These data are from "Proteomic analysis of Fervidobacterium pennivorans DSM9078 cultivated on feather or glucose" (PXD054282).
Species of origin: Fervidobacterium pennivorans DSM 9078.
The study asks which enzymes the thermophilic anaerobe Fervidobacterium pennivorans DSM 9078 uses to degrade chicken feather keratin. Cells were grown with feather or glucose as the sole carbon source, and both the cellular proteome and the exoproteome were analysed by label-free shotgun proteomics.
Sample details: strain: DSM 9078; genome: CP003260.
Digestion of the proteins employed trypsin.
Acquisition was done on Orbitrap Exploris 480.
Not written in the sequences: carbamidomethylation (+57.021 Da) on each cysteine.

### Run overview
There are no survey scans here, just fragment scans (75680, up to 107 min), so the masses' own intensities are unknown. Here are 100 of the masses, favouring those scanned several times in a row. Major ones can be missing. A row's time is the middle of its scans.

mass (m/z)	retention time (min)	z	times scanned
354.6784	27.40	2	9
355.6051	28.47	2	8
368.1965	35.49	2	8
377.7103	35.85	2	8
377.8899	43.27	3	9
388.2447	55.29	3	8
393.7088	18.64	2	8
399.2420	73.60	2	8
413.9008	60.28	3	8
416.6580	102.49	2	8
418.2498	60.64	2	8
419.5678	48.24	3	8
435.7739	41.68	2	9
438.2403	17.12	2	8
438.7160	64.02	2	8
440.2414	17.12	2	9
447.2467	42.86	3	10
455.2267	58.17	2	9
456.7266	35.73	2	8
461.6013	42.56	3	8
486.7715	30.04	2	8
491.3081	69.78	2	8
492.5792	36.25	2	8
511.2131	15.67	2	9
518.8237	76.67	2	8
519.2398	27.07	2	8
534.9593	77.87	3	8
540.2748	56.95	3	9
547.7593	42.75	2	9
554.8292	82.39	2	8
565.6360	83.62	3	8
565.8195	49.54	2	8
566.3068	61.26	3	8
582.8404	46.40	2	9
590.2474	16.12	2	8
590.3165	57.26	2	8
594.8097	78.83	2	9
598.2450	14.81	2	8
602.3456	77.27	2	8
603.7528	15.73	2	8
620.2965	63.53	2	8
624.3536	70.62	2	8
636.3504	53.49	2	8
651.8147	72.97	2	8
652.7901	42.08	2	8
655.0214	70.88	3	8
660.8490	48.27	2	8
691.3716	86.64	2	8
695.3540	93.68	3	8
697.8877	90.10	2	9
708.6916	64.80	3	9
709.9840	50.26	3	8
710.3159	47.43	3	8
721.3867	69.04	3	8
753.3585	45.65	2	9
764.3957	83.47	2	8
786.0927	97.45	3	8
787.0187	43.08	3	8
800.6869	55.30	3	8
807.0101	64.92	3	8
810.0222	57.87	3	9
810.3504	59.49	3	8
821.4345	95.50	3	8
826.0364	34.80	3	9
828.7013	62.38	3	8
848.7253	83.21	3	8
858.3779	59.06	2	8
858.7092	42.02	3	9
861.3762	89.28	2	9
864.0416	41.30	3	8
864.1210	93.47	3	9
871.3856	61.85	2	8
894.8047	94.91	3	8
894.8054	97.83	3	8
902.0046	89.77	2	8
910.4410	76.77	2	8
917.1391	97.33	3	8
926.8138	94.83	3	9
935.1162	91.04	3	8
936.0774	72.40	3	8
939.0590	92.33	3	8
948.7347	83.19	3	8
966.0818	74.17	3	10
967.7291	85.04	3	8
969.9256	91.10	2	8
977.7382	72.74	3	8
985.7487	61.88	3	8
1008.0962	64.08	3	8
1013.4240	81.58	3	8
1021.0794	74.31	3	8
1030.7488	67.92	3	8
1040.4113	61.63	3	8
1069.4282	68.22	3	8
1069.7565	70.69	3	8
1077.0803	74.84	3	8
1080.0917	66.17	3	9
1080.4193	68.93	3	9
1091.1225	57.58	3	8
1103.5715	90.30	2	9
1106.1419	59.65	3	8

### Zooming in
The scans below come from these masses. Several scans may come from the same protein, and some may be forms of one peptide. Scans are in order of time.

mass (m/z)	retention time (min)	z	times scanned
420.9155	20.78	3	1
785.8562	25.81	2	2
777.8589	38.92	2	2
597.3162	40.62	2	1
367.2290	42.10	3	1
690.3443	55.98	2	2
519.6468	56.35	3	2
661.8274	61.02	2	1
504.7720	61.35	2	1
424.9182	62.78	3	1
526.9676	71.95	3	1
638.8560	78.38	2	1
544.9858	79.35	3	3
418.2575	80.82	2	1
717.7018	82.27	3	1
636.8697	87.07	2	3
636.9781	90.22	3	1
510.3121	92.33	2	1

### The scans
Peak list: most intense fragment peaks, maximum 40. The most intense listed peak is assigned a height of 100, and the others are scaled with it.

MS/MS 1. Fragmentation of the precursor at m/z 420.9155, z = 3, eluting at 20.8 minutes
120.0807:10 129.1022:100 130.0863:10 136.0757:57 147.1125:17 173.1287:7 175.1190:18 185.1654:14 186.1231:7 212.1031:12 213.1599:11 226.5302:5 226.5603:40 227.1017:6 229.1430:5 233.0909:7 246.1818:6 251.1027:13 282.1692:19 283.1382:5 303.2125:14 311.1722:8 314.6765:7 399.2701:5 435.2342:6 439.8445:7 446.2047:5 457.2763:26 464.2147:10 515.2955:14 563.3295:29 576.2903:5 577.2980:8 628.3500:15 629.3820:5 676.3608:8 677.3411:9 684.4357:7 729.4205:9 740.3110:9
Peptide matches:
- DGKYIVKPNVK (99%)
Marked peaks:
y1-H2O: 129.1022
y1-NH3: 130.0863
Y immonium: 136.0757
y1: 147.1125
y4²⁺: 229.1430
y2: 246.1818
b3-H2O: 283.1382
internal PNV: 311.1722
y7²⁺: 399.2701
b4-H2O: 446.2047
y4: 457.2763
b4: 464.2147
b5: 577.2980
b6: 676.3608
y6: 684.4357

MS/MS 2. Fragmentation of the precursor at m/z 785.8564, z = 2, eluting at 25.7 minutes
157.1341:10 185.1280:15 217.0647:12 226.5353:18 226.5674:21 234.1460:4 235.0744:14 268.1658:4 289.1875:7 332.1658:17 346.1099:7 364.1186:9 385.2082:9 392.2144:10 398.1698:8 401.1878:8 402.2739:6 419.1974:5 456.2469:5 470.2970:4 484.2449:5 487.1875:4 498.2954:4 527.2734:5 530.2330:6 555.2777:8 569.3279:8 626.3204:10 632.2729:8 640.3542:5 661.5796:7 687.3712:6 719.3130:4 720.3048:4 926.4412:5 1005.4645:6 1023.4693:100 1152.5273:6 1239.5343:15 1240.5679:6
Peptide matches:
- ALM(ox)SEPGNEAYSASK (99%)
Marked peaks:
a2: 157.1341
b2: 185.1280
internal M(ox)S-H2O: 217.0647
y2: 234.1460
internal M(ox)S: 235.0744
b3-CH4SO: 268.1658
b3: 332.1658
internal M(ox)SE-H2O: 346.1099
internal M(ox)SE: 364.1186
y4: 392.2144
internal EPGN: 398.1698
b4-H2O: 401.1878
b4: 419.1974
b5-CH4SO: 484.2449
b5-H2O: 530.2330
y5: 555.2777
y6: 626.3204
internal PGNEAY: 632.2729
y10-H2O: 1005.4645
y10: 1023.4693
y11: 1152.5273
y12: 1239.5343

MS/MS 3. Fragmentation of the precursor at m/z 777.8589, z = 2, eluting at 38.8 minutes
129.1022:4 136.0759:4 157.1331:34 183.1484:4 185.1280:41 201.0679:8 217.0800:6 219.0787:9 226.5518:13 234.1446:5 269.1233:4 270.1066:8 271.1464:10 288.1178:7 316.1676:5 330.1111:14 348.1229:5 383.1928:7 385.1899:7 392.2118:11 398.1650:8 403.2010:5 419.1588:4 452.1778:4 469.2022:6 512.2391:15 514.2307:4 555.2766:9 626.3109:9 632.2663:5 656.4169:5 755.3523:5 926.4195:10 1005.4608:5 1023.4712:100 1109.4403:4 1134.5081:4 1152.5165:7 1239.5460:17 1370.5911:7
Compared with scan 2, the neutral mass is about 16.00 Da lighter. Recurring here: that scan's b2, y2, y4, y5, y6, y10, y11 and y12. Moved by the same mass: scan 2's b3 to 316.1676, b4 to 403.2010.
Peptide matches:
- ALMSEPGNEAYSASK (99%)
Marked peaks:
y1-H2O: 129.1022
Y immonium: 136.0759
a2: 157.1331
b2: 185.1280
internal MS-H2O: 201.0679
internal SE: 217.0800
internal MS: 219.0787
y2: 234.1446
internal PGN: 269.1233
b3: 316.1676
internal MSE-H2O: 330.1111
internal MSE: 348.1229
b4-H2O: 385.1899
y4: 392.2118
internal EPGN: 398.1650
b4: 403.2010
internal PGNEA: 469.2022
y10²⁺: 512.2391
b5-H2O: 514.2307
y5: 555.2766
y6: 626.3109
internal PGNEAY: 632.2663
y7: 755.3523
y9: 926.4195
y10-H2O: 1005.4608
y10: 1023.4712
y11-H2O: 1134.5081
y11: 1152.5165
y12: 1239.5460
y13: 1370.5911

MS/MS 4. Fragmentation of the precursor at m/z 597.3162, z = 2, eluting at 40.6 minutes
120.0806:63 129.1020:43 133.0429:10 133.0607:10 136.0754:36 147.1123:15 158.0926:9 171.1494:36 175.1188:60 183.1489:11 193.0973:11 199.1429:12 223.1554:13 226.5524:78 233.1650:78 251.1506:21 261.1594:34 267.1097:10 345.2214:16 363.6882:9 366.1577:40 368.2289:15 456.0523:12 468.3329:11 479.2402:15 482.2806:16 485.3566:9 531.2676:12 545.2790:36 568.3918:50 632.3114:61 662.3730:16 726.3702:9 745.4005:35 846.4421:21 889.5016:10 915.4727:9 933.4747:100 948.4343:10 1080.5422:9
Peptide matches:
- LFSTLSGGQQR (65%)
- IFSTLSGGQQR (30%)
Marked peaks (best match):
F immonium: 120.0806
y1-NH3: 158.0926
y1: 175.1188
a2: 233.1650
b2: 261.1594
y5: 545.2790
y6: 632.3114
y7: 745.4005
y8: 846.4421
y9-H2O: 915.4727
y9: 933.4747
y10: 1080.5422

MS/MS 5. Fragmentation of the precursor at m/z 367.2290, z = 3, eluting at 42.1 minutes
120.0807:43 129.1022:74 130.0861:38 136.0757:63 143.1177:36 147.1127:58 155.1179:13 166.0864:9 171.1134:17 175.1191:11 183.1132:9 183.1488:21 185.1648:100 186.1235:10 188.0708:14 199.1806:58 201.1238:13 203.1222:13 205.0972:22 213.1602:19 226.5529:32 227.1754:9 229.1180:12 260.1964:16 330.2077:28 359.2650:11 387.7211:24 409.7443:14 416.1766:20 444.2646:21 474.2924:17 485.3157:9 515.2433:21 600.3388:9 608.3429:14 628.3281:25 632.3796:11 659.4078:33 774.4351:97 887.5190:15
Peptide matches:
- VIIDGKDVLK (99%)
Marked peaks:
y1-H2O: 129.1022
y1-NH3: 130.0861
y1: 147.1127
a2: 185.1648
internal GK: 186.1235
internal II-CO: 199.1806
internal ID-CO: 201.1238
b2: 213.1602
internal II: 227.1754
internal ID: 229.1180
y2: 260.1964
y6²⁺: 330.2077
y3: 359.2650
y7²⁺: 387.7211
internal DGKD: 416.1766
y8²⁺: 444.2646
y4: 474.2924
y6: 659.4078
y7: 774.4351
y8: 887.5190

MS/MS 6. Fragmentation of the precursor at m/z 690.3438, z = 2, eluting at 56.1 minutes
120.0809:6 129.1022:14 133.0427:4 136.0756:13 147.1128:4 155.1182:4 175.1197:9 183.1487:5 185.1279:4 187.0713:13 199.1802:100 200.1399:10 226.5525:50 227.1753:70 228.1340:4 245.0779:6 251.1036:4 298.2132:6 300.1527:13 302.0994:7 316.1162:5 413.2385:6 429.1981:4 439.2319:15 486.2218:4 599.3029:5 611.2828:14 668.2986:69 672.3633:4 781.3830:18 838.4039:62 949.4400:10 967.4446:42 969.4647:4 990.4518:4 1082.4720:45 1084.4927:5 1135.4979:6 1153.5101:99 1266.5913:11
Peptide matches:
- LLADEGLGGDRTY (99%)
Marked peaks:
Y immonium: 136.0756
internal LA: 185.1279
internal AD: 187.0713
a2: 199.1802
b2: 227.1753
internal GLG: 228.1340
internal DE: 245.0779
b3: 298.2132
internal LAD: 300.1527
internal DEG: 302.0994
internal ADE: 316.1162
b4: 413.2385
internal LADE: 429.1981
y3: 439.2319
b6: 599.3029
y5: 611.2828
y6: 668.2986
y7: 781.3830
y8: 838.4039
y9-H2O: 949.4400
y9: 967.4446
y10: 1082.4720
y11-H2O: 1135.4979
y11: 1153.5101
y12: 1266.5913

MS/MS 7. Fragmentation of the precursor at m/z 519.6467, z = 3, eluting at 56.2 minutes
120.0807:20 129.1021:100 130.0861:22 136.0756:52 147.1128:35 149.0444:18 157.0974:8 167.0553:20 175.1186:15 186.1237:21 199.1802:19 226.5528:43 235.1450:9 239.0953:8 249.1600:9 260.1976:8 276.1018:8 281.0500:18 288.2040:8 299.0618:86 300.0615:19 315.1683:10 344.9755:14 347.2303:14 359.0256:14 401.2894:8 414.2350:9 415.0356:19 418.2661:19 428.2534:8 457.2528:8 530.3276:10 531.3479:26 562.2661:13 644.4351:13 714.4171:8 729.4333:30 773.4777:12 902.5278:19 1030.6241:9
Peptide matches:
- VGKELKEEILASLK (99%)
Marked peaks:
a2: 129.1021
y1-NH3: 130.0861
y1: 147.1128
b2: 157.0974
internal GK: 186.1237
y2: 260.1976
internal GKE: 315.1683
y3: 347.2303
b4: 414.2350
y4: 418.2661
internal GKEL: 428.2534
b8²⁺: 457.2528
y5: 531.3479
y6: 644.4351
y13²⁺: 729.4333
y7: 773.4777
y8: 902.5278
y9: 1030.6241

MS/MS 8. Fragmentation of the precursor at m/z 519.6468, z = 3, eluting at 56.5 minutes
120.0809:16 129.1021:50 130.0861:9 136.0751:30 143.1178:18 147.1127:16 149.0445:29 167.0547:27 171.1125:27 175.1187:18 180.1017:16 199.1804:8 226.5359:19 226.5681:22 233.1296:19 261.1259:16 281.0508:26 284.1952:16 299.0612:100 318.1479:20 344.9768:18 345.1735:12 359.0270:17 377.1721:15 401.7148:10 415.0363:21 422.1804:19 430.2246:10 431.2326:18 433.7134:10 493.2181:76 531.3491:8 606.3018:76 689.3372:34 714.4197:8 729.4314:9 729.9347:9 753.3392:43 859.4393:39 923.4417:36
Same precursor as scan 7 and at about the same time. Recurring here: scan 7's y1, y5 and y13²⁺.
Peptide matches:
- VGKELKEEILASLK (60%)
Marked peaks:
a2: 129.1021
y1-NH3: 130.0861
y1: 147.1127
y5: 531.3491
y13²⁺: 729.4314
y13²⁺ M+1: 729.9347

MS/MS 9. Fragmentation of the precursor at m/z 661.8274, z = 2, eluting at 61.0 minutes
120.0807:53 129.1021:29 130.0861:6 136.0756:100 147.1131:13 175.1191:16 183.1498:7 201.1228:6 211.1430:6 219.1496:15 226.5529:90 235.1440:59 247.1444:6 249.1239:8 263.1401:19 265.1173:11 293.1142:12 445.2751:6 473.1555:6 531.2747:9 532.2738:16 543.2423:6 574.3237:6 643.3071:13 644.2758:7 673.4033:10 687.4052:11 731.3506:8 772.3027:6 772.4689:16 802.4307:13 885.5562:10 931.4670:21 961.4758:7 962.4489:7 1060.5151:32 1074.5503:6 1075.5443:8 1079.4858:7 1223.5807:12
Peptide matches:
- VYEEDLENALK (99%)
Marked peaks:
y1-H2O: 129.1021
y1-NH3: 130.0861
Y immonium: 136.0756
y1: 147.1131
a2: 235.1440
b2: 263.1401
internal YE-CO: 265.1173
internal YE: 293.1142
y4: 445.2751
y5: 574.3237
y6: 687.4052
y7: 802.4307
y8: 931.4670
y9: 1060.5151
y10: 1223.5807

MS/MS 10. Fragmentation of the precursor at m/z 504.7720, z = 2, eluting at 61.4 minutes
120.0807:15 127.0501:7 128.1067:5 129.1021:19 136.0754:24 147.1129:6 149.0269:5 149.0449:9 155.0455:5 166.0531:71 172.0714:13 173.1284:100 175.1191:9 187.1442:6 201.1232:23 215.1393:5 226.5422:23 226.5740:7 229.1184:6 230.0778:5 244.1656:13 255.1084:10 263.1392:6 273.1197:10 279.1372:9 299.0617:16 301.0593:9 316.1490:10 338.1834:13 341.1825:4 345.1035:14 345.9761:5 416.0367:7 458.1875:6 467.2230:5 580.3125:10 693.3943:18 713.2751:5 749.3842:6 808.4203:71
Peptide matches:
- TVDLLEYR (99%)
Marked peaks:
Y immonium: 136.0754
a2: 173.1284
y1: 175.1191
b2: 201.1232
internal DL: 229.1184
b3: 316.1490
y2: 338.1834
y3: 467.2230
y4: 580.3125
y5: 693.3943
y6: 808.4203

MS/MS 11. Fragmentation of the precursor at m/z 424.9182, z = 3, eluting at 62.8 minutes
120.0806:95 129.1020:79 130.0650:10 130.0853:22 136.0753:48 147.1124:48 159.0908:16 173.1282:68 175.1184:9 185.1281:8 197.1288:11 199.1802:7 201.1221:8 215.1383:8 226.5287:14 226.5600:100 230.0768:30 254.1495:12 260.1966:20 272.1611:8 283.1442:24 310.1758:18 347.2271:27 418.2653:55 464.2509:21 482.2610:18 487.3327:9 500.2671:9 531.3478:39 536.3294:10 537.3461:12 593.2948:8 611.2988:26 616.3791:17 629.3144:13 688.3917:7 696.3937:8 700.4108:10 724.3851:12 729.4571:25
Against scan 7, the neutral mass is about 284.19 Da lighter. The peaks in common include scan 7's y1, y2, y3, y4 and y5.
Peptide matches:
- ELKEEILASLK (99%)
Marked peaks:
y1-H2O: 129.1020
y1-NH3: 130.0853
y1: 147.1124
y4-NH3²⁺: 201.1221
a2: 215.1383
internal LAS-H2O: 254.1495
y2: 260.1966
internal LAS: 272.1611
y3: 347.2271
y4: 418.2653
b4-H2O: 482.2610
b4: 500.2671
y5: 531.3478
b5-H2O: 611.2988
b5: 629.3144
b6-H2O: 724.3851

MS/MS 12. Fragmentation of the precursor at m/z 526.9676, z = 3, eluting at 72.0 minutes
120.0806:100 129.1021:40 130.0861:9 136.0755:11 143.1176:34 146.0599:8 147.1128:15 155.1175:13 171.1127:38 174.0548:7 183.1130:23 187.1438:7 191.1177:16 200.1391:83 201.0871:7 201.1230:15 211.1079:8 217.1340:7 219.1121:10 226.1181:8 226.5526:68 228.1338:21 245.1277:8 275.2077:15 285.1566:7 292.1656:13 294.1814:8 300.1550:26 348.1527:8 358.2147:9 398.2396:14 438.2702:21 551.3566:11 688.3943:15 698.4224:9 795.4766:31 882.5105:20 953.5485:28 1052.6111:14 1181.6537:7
Peptide matches:
- NLGLEVASPFIYKK (99%)
Marked peaks:
F immonium: 120.0806
y1-H2O: 129.1021
y1-NH3: 130.0861
Y immonium: 136.0755
internal LG-CO: 143.1176
y1: 147.1128
internal LG: 171.1127
a2: 200.1391
b2-NH3: 211.1079
internal PF-CO: 217.1340
b2: 228.1338
internal PF: 245.1277
y2: 275.2077
b3: 285.1566
internal YK: 292.1656
internal GLE: 300.1550
internal PFI: 358.2147
b4: 398.2396
y3: 438.2702
y4: 551.3566
y5: 698.4224
y6: 795.4766
y7: 882.5105
y8: 953.5485
y9: 1052.6111
y10: 1181.6537

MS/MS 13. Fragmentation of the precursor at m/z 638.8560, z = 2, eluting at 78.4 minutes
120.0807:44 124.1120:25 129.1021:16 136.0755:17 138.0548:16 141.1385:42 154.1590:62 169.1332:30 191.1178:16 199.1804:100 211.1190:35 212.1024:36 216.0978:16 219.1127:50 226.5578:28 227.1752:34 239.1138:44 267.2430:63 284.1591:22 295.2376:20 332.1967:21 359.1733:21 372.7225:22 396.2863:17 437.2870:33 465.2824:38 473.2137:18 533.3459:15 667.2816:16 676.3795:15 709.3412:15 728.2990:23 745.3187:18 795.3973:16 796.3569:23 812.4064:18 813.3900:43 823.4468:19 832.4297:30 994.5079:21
Peptide matches:
- AFLLPFKGGNNV (90%)
Marked peaks:
F immonium: 120.0807
a2: 191.1178
b2: 219.1127
b3: 332.1967
y8: 832.4297

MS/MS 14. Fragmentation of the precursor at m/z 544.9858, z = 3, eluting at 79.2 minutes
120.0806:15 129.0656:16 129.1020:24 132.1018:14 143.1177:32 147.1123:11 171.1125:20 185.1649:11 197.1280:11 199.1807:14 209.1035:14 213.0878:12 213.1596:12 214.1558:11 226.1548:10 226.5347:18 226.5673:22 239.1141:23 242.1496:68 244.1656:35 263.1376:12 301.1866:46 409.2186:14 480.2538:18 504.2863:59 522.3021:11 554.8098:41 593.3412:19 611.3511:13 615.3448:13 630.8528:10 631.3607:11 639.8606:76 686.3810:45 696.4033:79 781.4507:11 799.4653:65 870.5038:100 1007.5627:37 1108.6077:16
Peptide matches:
- AGILGLTHALANSLGPK (99%)
Marked peaks:
b2: 129.0656
y1-H2O: 129.1020
internal GI-CO: 143.1177
y1: 147.1123
internal GI: 171.1125
internal HA: 209.1035
a3: 214.1558
y2-H2O: 226.1548
internal TH: 239.1141
b3: 242.1496
y2: 244.1656
y3: 301.1866
internal GLTH: 409.2186
y10²⁺: 504.2863
y11²⁺: 554.8098
y12²⁺: 611.3511
y6: 615.3448
y13-H2O²⁺: 630.8528
y13²⁺: 639.8606
y7: 686.3810
y14²⁺: 696.4033
y16²⁺: 781.4507
y8: 799.4653
y9: 870.5038
y10: 1007.5627
y11: 1108.6077

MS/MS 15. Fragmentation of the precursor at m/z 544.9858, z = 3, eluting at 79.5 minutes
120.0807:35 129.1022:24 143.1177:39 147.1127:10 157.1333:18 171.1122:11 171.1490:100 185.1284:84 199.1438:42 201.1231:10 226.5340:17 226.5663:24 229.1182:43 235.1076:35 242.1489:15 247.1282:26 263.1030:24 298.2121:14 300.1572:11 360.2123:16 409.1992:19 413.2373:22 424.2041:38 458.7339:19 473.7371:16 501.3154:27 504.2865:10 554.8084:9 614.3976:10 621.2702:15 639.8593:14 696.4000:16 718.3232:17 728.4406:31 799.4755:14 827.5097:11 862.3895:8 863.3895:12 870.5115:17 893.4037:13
Same precursor as scan 14 and at about the same time. The peaks in common include that scan's b3, y1, y8, y9, y10²⁺, y11²⁺, y13²⁺ and y14²⁺.
Peptide matches:
- AGILGLTHALANSLGPK (90%)
Marked peaks:
y1-H2O: 129.1022
y1: 147.1127
b3: 242.1489
y10²⁺: 504.2865
y11²⁺: 554.8084
y13²⁺: 639.8593
y14²⁺: 696.4000
y8: 799.4755
y9: 870.5115

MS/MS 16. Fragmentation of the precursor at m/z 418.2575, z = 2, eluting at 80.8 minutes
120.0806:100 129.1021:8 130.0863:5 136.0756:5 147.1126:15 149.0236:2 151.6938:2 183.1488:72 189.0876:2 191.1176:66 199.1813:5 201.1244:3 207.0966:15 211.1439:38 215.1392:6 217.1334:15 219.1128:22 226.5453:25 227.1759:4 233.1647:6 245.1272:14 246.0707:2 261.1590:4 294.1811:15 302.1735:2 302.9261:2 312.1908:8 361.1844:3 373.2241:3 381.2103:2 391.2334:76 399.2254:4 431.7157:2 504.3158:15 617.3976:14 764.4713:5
Peptide matches:
- AFLLPFK (99%)
Marked peaks:
F immonium: 120.0806
y1-H2O: 129.1021
y1-NH3: 130.0863
y1: 147.1126
internal LP-CO: 183.1488
a2: 191.1176
internal LL-CO: 199.1813
internal LP: 211.1439
internal PF-CO: 217.1334
b2: 219.1128
internal LL: 227.1759
internal FL-CO: 233.1647
internal PF: 245.1272
internal FL: 261.1590
y2: 294.1811
y3-H2O: 373.2241
y3: 391.2334
y4: 504.3158
y5: 617.3976
y6: 764.4713

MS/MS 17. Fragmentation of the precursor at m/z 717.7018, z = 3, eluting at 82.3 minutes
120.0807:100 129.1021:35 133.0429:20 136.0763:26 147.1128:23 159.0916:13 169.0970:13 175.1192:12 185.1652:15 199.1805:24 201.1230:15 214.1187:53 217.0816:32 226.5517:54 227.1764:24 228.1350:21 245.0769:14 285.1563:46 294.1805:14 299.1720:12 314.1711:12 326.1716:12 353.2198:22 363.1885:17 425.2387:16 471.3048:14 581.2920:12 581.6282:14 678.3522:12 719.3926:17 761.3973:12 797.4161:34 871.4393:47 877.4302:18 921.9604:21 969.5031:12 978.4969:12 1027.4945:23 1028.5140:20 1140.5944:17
Peptide matches:
- VNAICPGWILHEGEVISEK (99%)
Marked peaks:
y1-H2O: 129.1021
C(cam) immonium: 133.0429
y1: 147.1128
W immonium: 159.0916
b2: 214.1187
b3: 285.1563
internal NAI: 299.1720
y3: 363.1885
y7: 761.3973
y14²⁺: 797.4161
y15²⁺: 877.4302
y17²⁺: 969.5031
y9: 1027.4945
y10: 1140.5944

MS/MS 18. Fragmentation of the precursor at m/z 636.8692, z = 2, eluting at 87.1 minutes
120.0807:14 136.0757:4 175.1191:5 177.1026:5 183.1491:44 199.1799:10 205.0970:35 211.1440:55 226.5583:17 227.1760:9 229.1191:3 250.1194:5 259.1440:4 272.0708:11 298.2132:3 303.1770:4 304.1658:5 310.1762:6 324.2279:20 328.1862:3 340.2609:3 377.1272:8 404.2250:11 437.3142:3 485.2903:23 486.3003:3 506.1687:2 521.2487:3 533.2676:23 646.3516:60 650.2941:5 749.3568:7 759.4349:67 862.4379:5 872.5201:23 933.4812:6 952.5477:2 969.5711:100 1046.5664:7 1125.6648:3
Peptide matches:
- FGVPLILETAGR (99%)
Marked peaks:
F immonium: 120.0807
y1: 175.1191
a2: 177.1026
internal PL-CO: 183.1491
internal LI-CO: 199.1799
b2: 205.0970
internal PL: 211.1440
internal LI: 227.1760
y3: 303.1770
b3: 304.1658
internal PLI: 324.2279
internal LIL: 340.2609
y4: 404.2250
internal PLIL: 437.3142
y9²⁺: 485.2903
y5: 533.2676
y6: 646.3516
y7: 759.4349
y8: 872.5201
b9-H2O: 952.5477
y9: 969.5711
y11: 1125.6648

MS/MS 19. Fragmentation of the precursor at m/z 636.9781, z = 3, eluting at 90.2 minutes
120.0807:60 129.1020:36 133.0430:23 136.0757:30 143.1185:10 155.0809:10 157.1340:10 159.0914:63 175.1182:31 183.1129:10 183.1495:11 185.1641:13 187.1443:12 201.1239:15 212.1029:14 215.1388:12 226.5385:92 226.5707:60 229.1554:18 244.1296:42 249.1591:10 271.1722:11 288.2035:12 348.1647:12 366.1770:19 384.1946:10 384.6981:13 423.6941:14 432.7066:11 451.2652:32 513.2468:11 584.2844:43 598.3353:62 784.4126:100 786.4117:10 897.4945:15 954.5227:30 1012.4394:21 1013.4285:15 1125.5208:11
Peptide matches:
- EVHFAPNCGLWFYLR (99%)
Marked peaks:
F immonium: 120.0807
C(cam) immonium: 133.0430
Y immonium: 136.0757
W immonium: 159.0914
y1: 175.1182
a2: 201.1239
internal PN: 212.1029
y2-NH3: 271.1722
y2: 288.2035
b3-H2O: 348.1647
b3: 366.1770
y5-NH3²⁺: 384.1946
y3: 451.2652
b4: 513.2468
b5: 584.2844
y4: 598.3353
y5: 784.4126
y6: 897.4945
y7: 954.5227
b9: 1012.4394
b10: 1125.5208

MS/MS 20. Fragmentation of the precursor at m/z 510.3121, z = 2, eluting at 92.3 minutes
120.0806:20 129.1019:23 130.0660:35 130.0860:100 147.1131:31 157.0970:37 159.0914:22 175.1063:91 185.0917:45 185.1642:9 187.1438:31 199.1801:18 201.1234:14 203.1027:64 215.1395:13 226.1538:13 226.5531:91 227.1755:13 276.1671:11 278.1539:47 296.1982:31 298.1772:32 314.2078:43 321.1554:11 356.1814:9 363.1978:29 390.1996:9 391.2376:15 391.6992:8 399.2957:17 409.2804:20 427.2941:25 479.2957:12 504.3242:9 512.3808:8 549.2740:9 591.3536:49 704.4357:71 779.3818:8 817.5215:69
Peptide matches:
- TTLLSLIMK (99%)
Marked peaks:
y1-H2O: 129.1019
y1-NH3: 130.0860
y1: 147.1131
a2: 175.1063
b2-H2O: 185.0917
internal TL-CO: 187.1438
internal LL-CO: 199.1801
internal LS: 201.1234
b2: 203.1027
internal TL: 215.1395
internal LL: 227.1755
y2: 278.1539
internal LLS-H2O: 296.1982
b3-H2O: 298.1772
internal LLS: 314.2078
y3: 391.2376
internal LLSL: 427.2941
y4: 504.3242
y5: 591.3536
y6: 704.4357
y7: 817.5215

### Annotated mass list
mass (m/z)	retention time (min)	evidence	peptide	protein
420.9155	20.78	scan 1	DGKYIVKPNVK	protein-glutamate O-methyltransferase (H9UD63)
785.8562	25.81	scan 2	ALM(ox)SEPGNEAYSASK	Short-chain dehydrogenase (H9UAT0)
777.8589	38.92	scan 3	ALMSEPGNEAYSASK	Short-chain dehydrogenase (H9UAT0)
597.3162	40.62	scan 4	LFSTLSGGQQR (I or L uncertain)	ABC-type cobalamin/Fe3+-siderophore transport system, ATPase component (H9UD52)
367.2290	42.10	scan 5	VIIDGKDVLK	ABC-type cobalamin/Fe3+-siderophore transport system, ATPase component (H9UD52)
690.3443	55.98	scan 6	LLADEGLGGDRTY	CRISPR system Cms protein Csm4 (H9UDM5)
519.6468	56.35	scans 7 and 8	VGKELKEEILASLK	CRISPR system Cms protein Csm4 (H9UDM5)
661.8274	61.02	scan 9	VYEEDLENALK	ABC-type cobalamin/Fe3+-siderophore transport system, ATPase component (H9UD52)
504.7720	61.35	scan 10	TVDLLEYR	ABC-type cobalamin/Fe3+-siderophore transport system, ATPase component (H9UD52)
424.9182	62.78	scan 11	ELKEEILASLK	CRISPR system Cms protein Csm4 (H9UDM5)
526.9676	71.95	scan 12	NLGLEVASPFIYKK	protein-glutamate O-methyltransferase (H9UD63)
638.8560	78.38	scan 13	AFLLPFKGGNNV	CRISPR system Cms protein Csm4 (H9UDM5)
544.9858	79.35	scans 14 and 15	AGILGLTHALANSLGPK	Short-chain dehydrogenase (H9UAT0)
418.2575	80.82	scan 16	AFLLPFK	CRISPR system Cms protein Csm4 (H9UDM5)
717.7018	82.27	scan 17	VNAICPGWILHEGEVISEK	Short-chain dehydrogenase (H9UAT0)
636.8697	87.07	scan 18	FGVPLILETAGR	Short-chain dehydrogenase (H9UAT0)
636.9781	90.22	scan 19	EVHFAPNCGLWFYLR	CRISPR system Cms protein Csm4 (H9UDM5)
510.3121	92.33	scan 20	TTLLSLIMK	ABC-type cobalamin/Fe3+-siderophore transport system, ATPase component (H9UD52)

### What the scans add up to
- Scans 1 and 12: 2 peptides of protein-glutamate O-methyltransferase (Ferpe_1382, H9UD63). These scans cover residues 193-203 and 269-282 of its 284 residues.
- Scans 2, 3, 14, 15, 17 and 18: 4 peptides of Short-chain dehydrogenase (Ferpe_0485, H9UAT0). These scans cover residues 121-132, 143-174 and 177-195 of its 245 residues.
- Scans 4, 5, 9, 10 and 20: 5 peptides of ABC-type cobalamin/Fe3+-siderophore transport system, ATPase component (Ferpe_1369, H9UD52). These scans cover residues 50-58, 67-76, 121-139 and 142-152 of its 261 residues.
- Scans 6, 7, 11, 13, 16 and 19: 6 peptides of CRISPR system Cms protein Csm4 (Ferpe_1551, H9UDM5). These scans cover residues 167-208 and 315-326 of its 326 residues. Scan 8 may belong here too.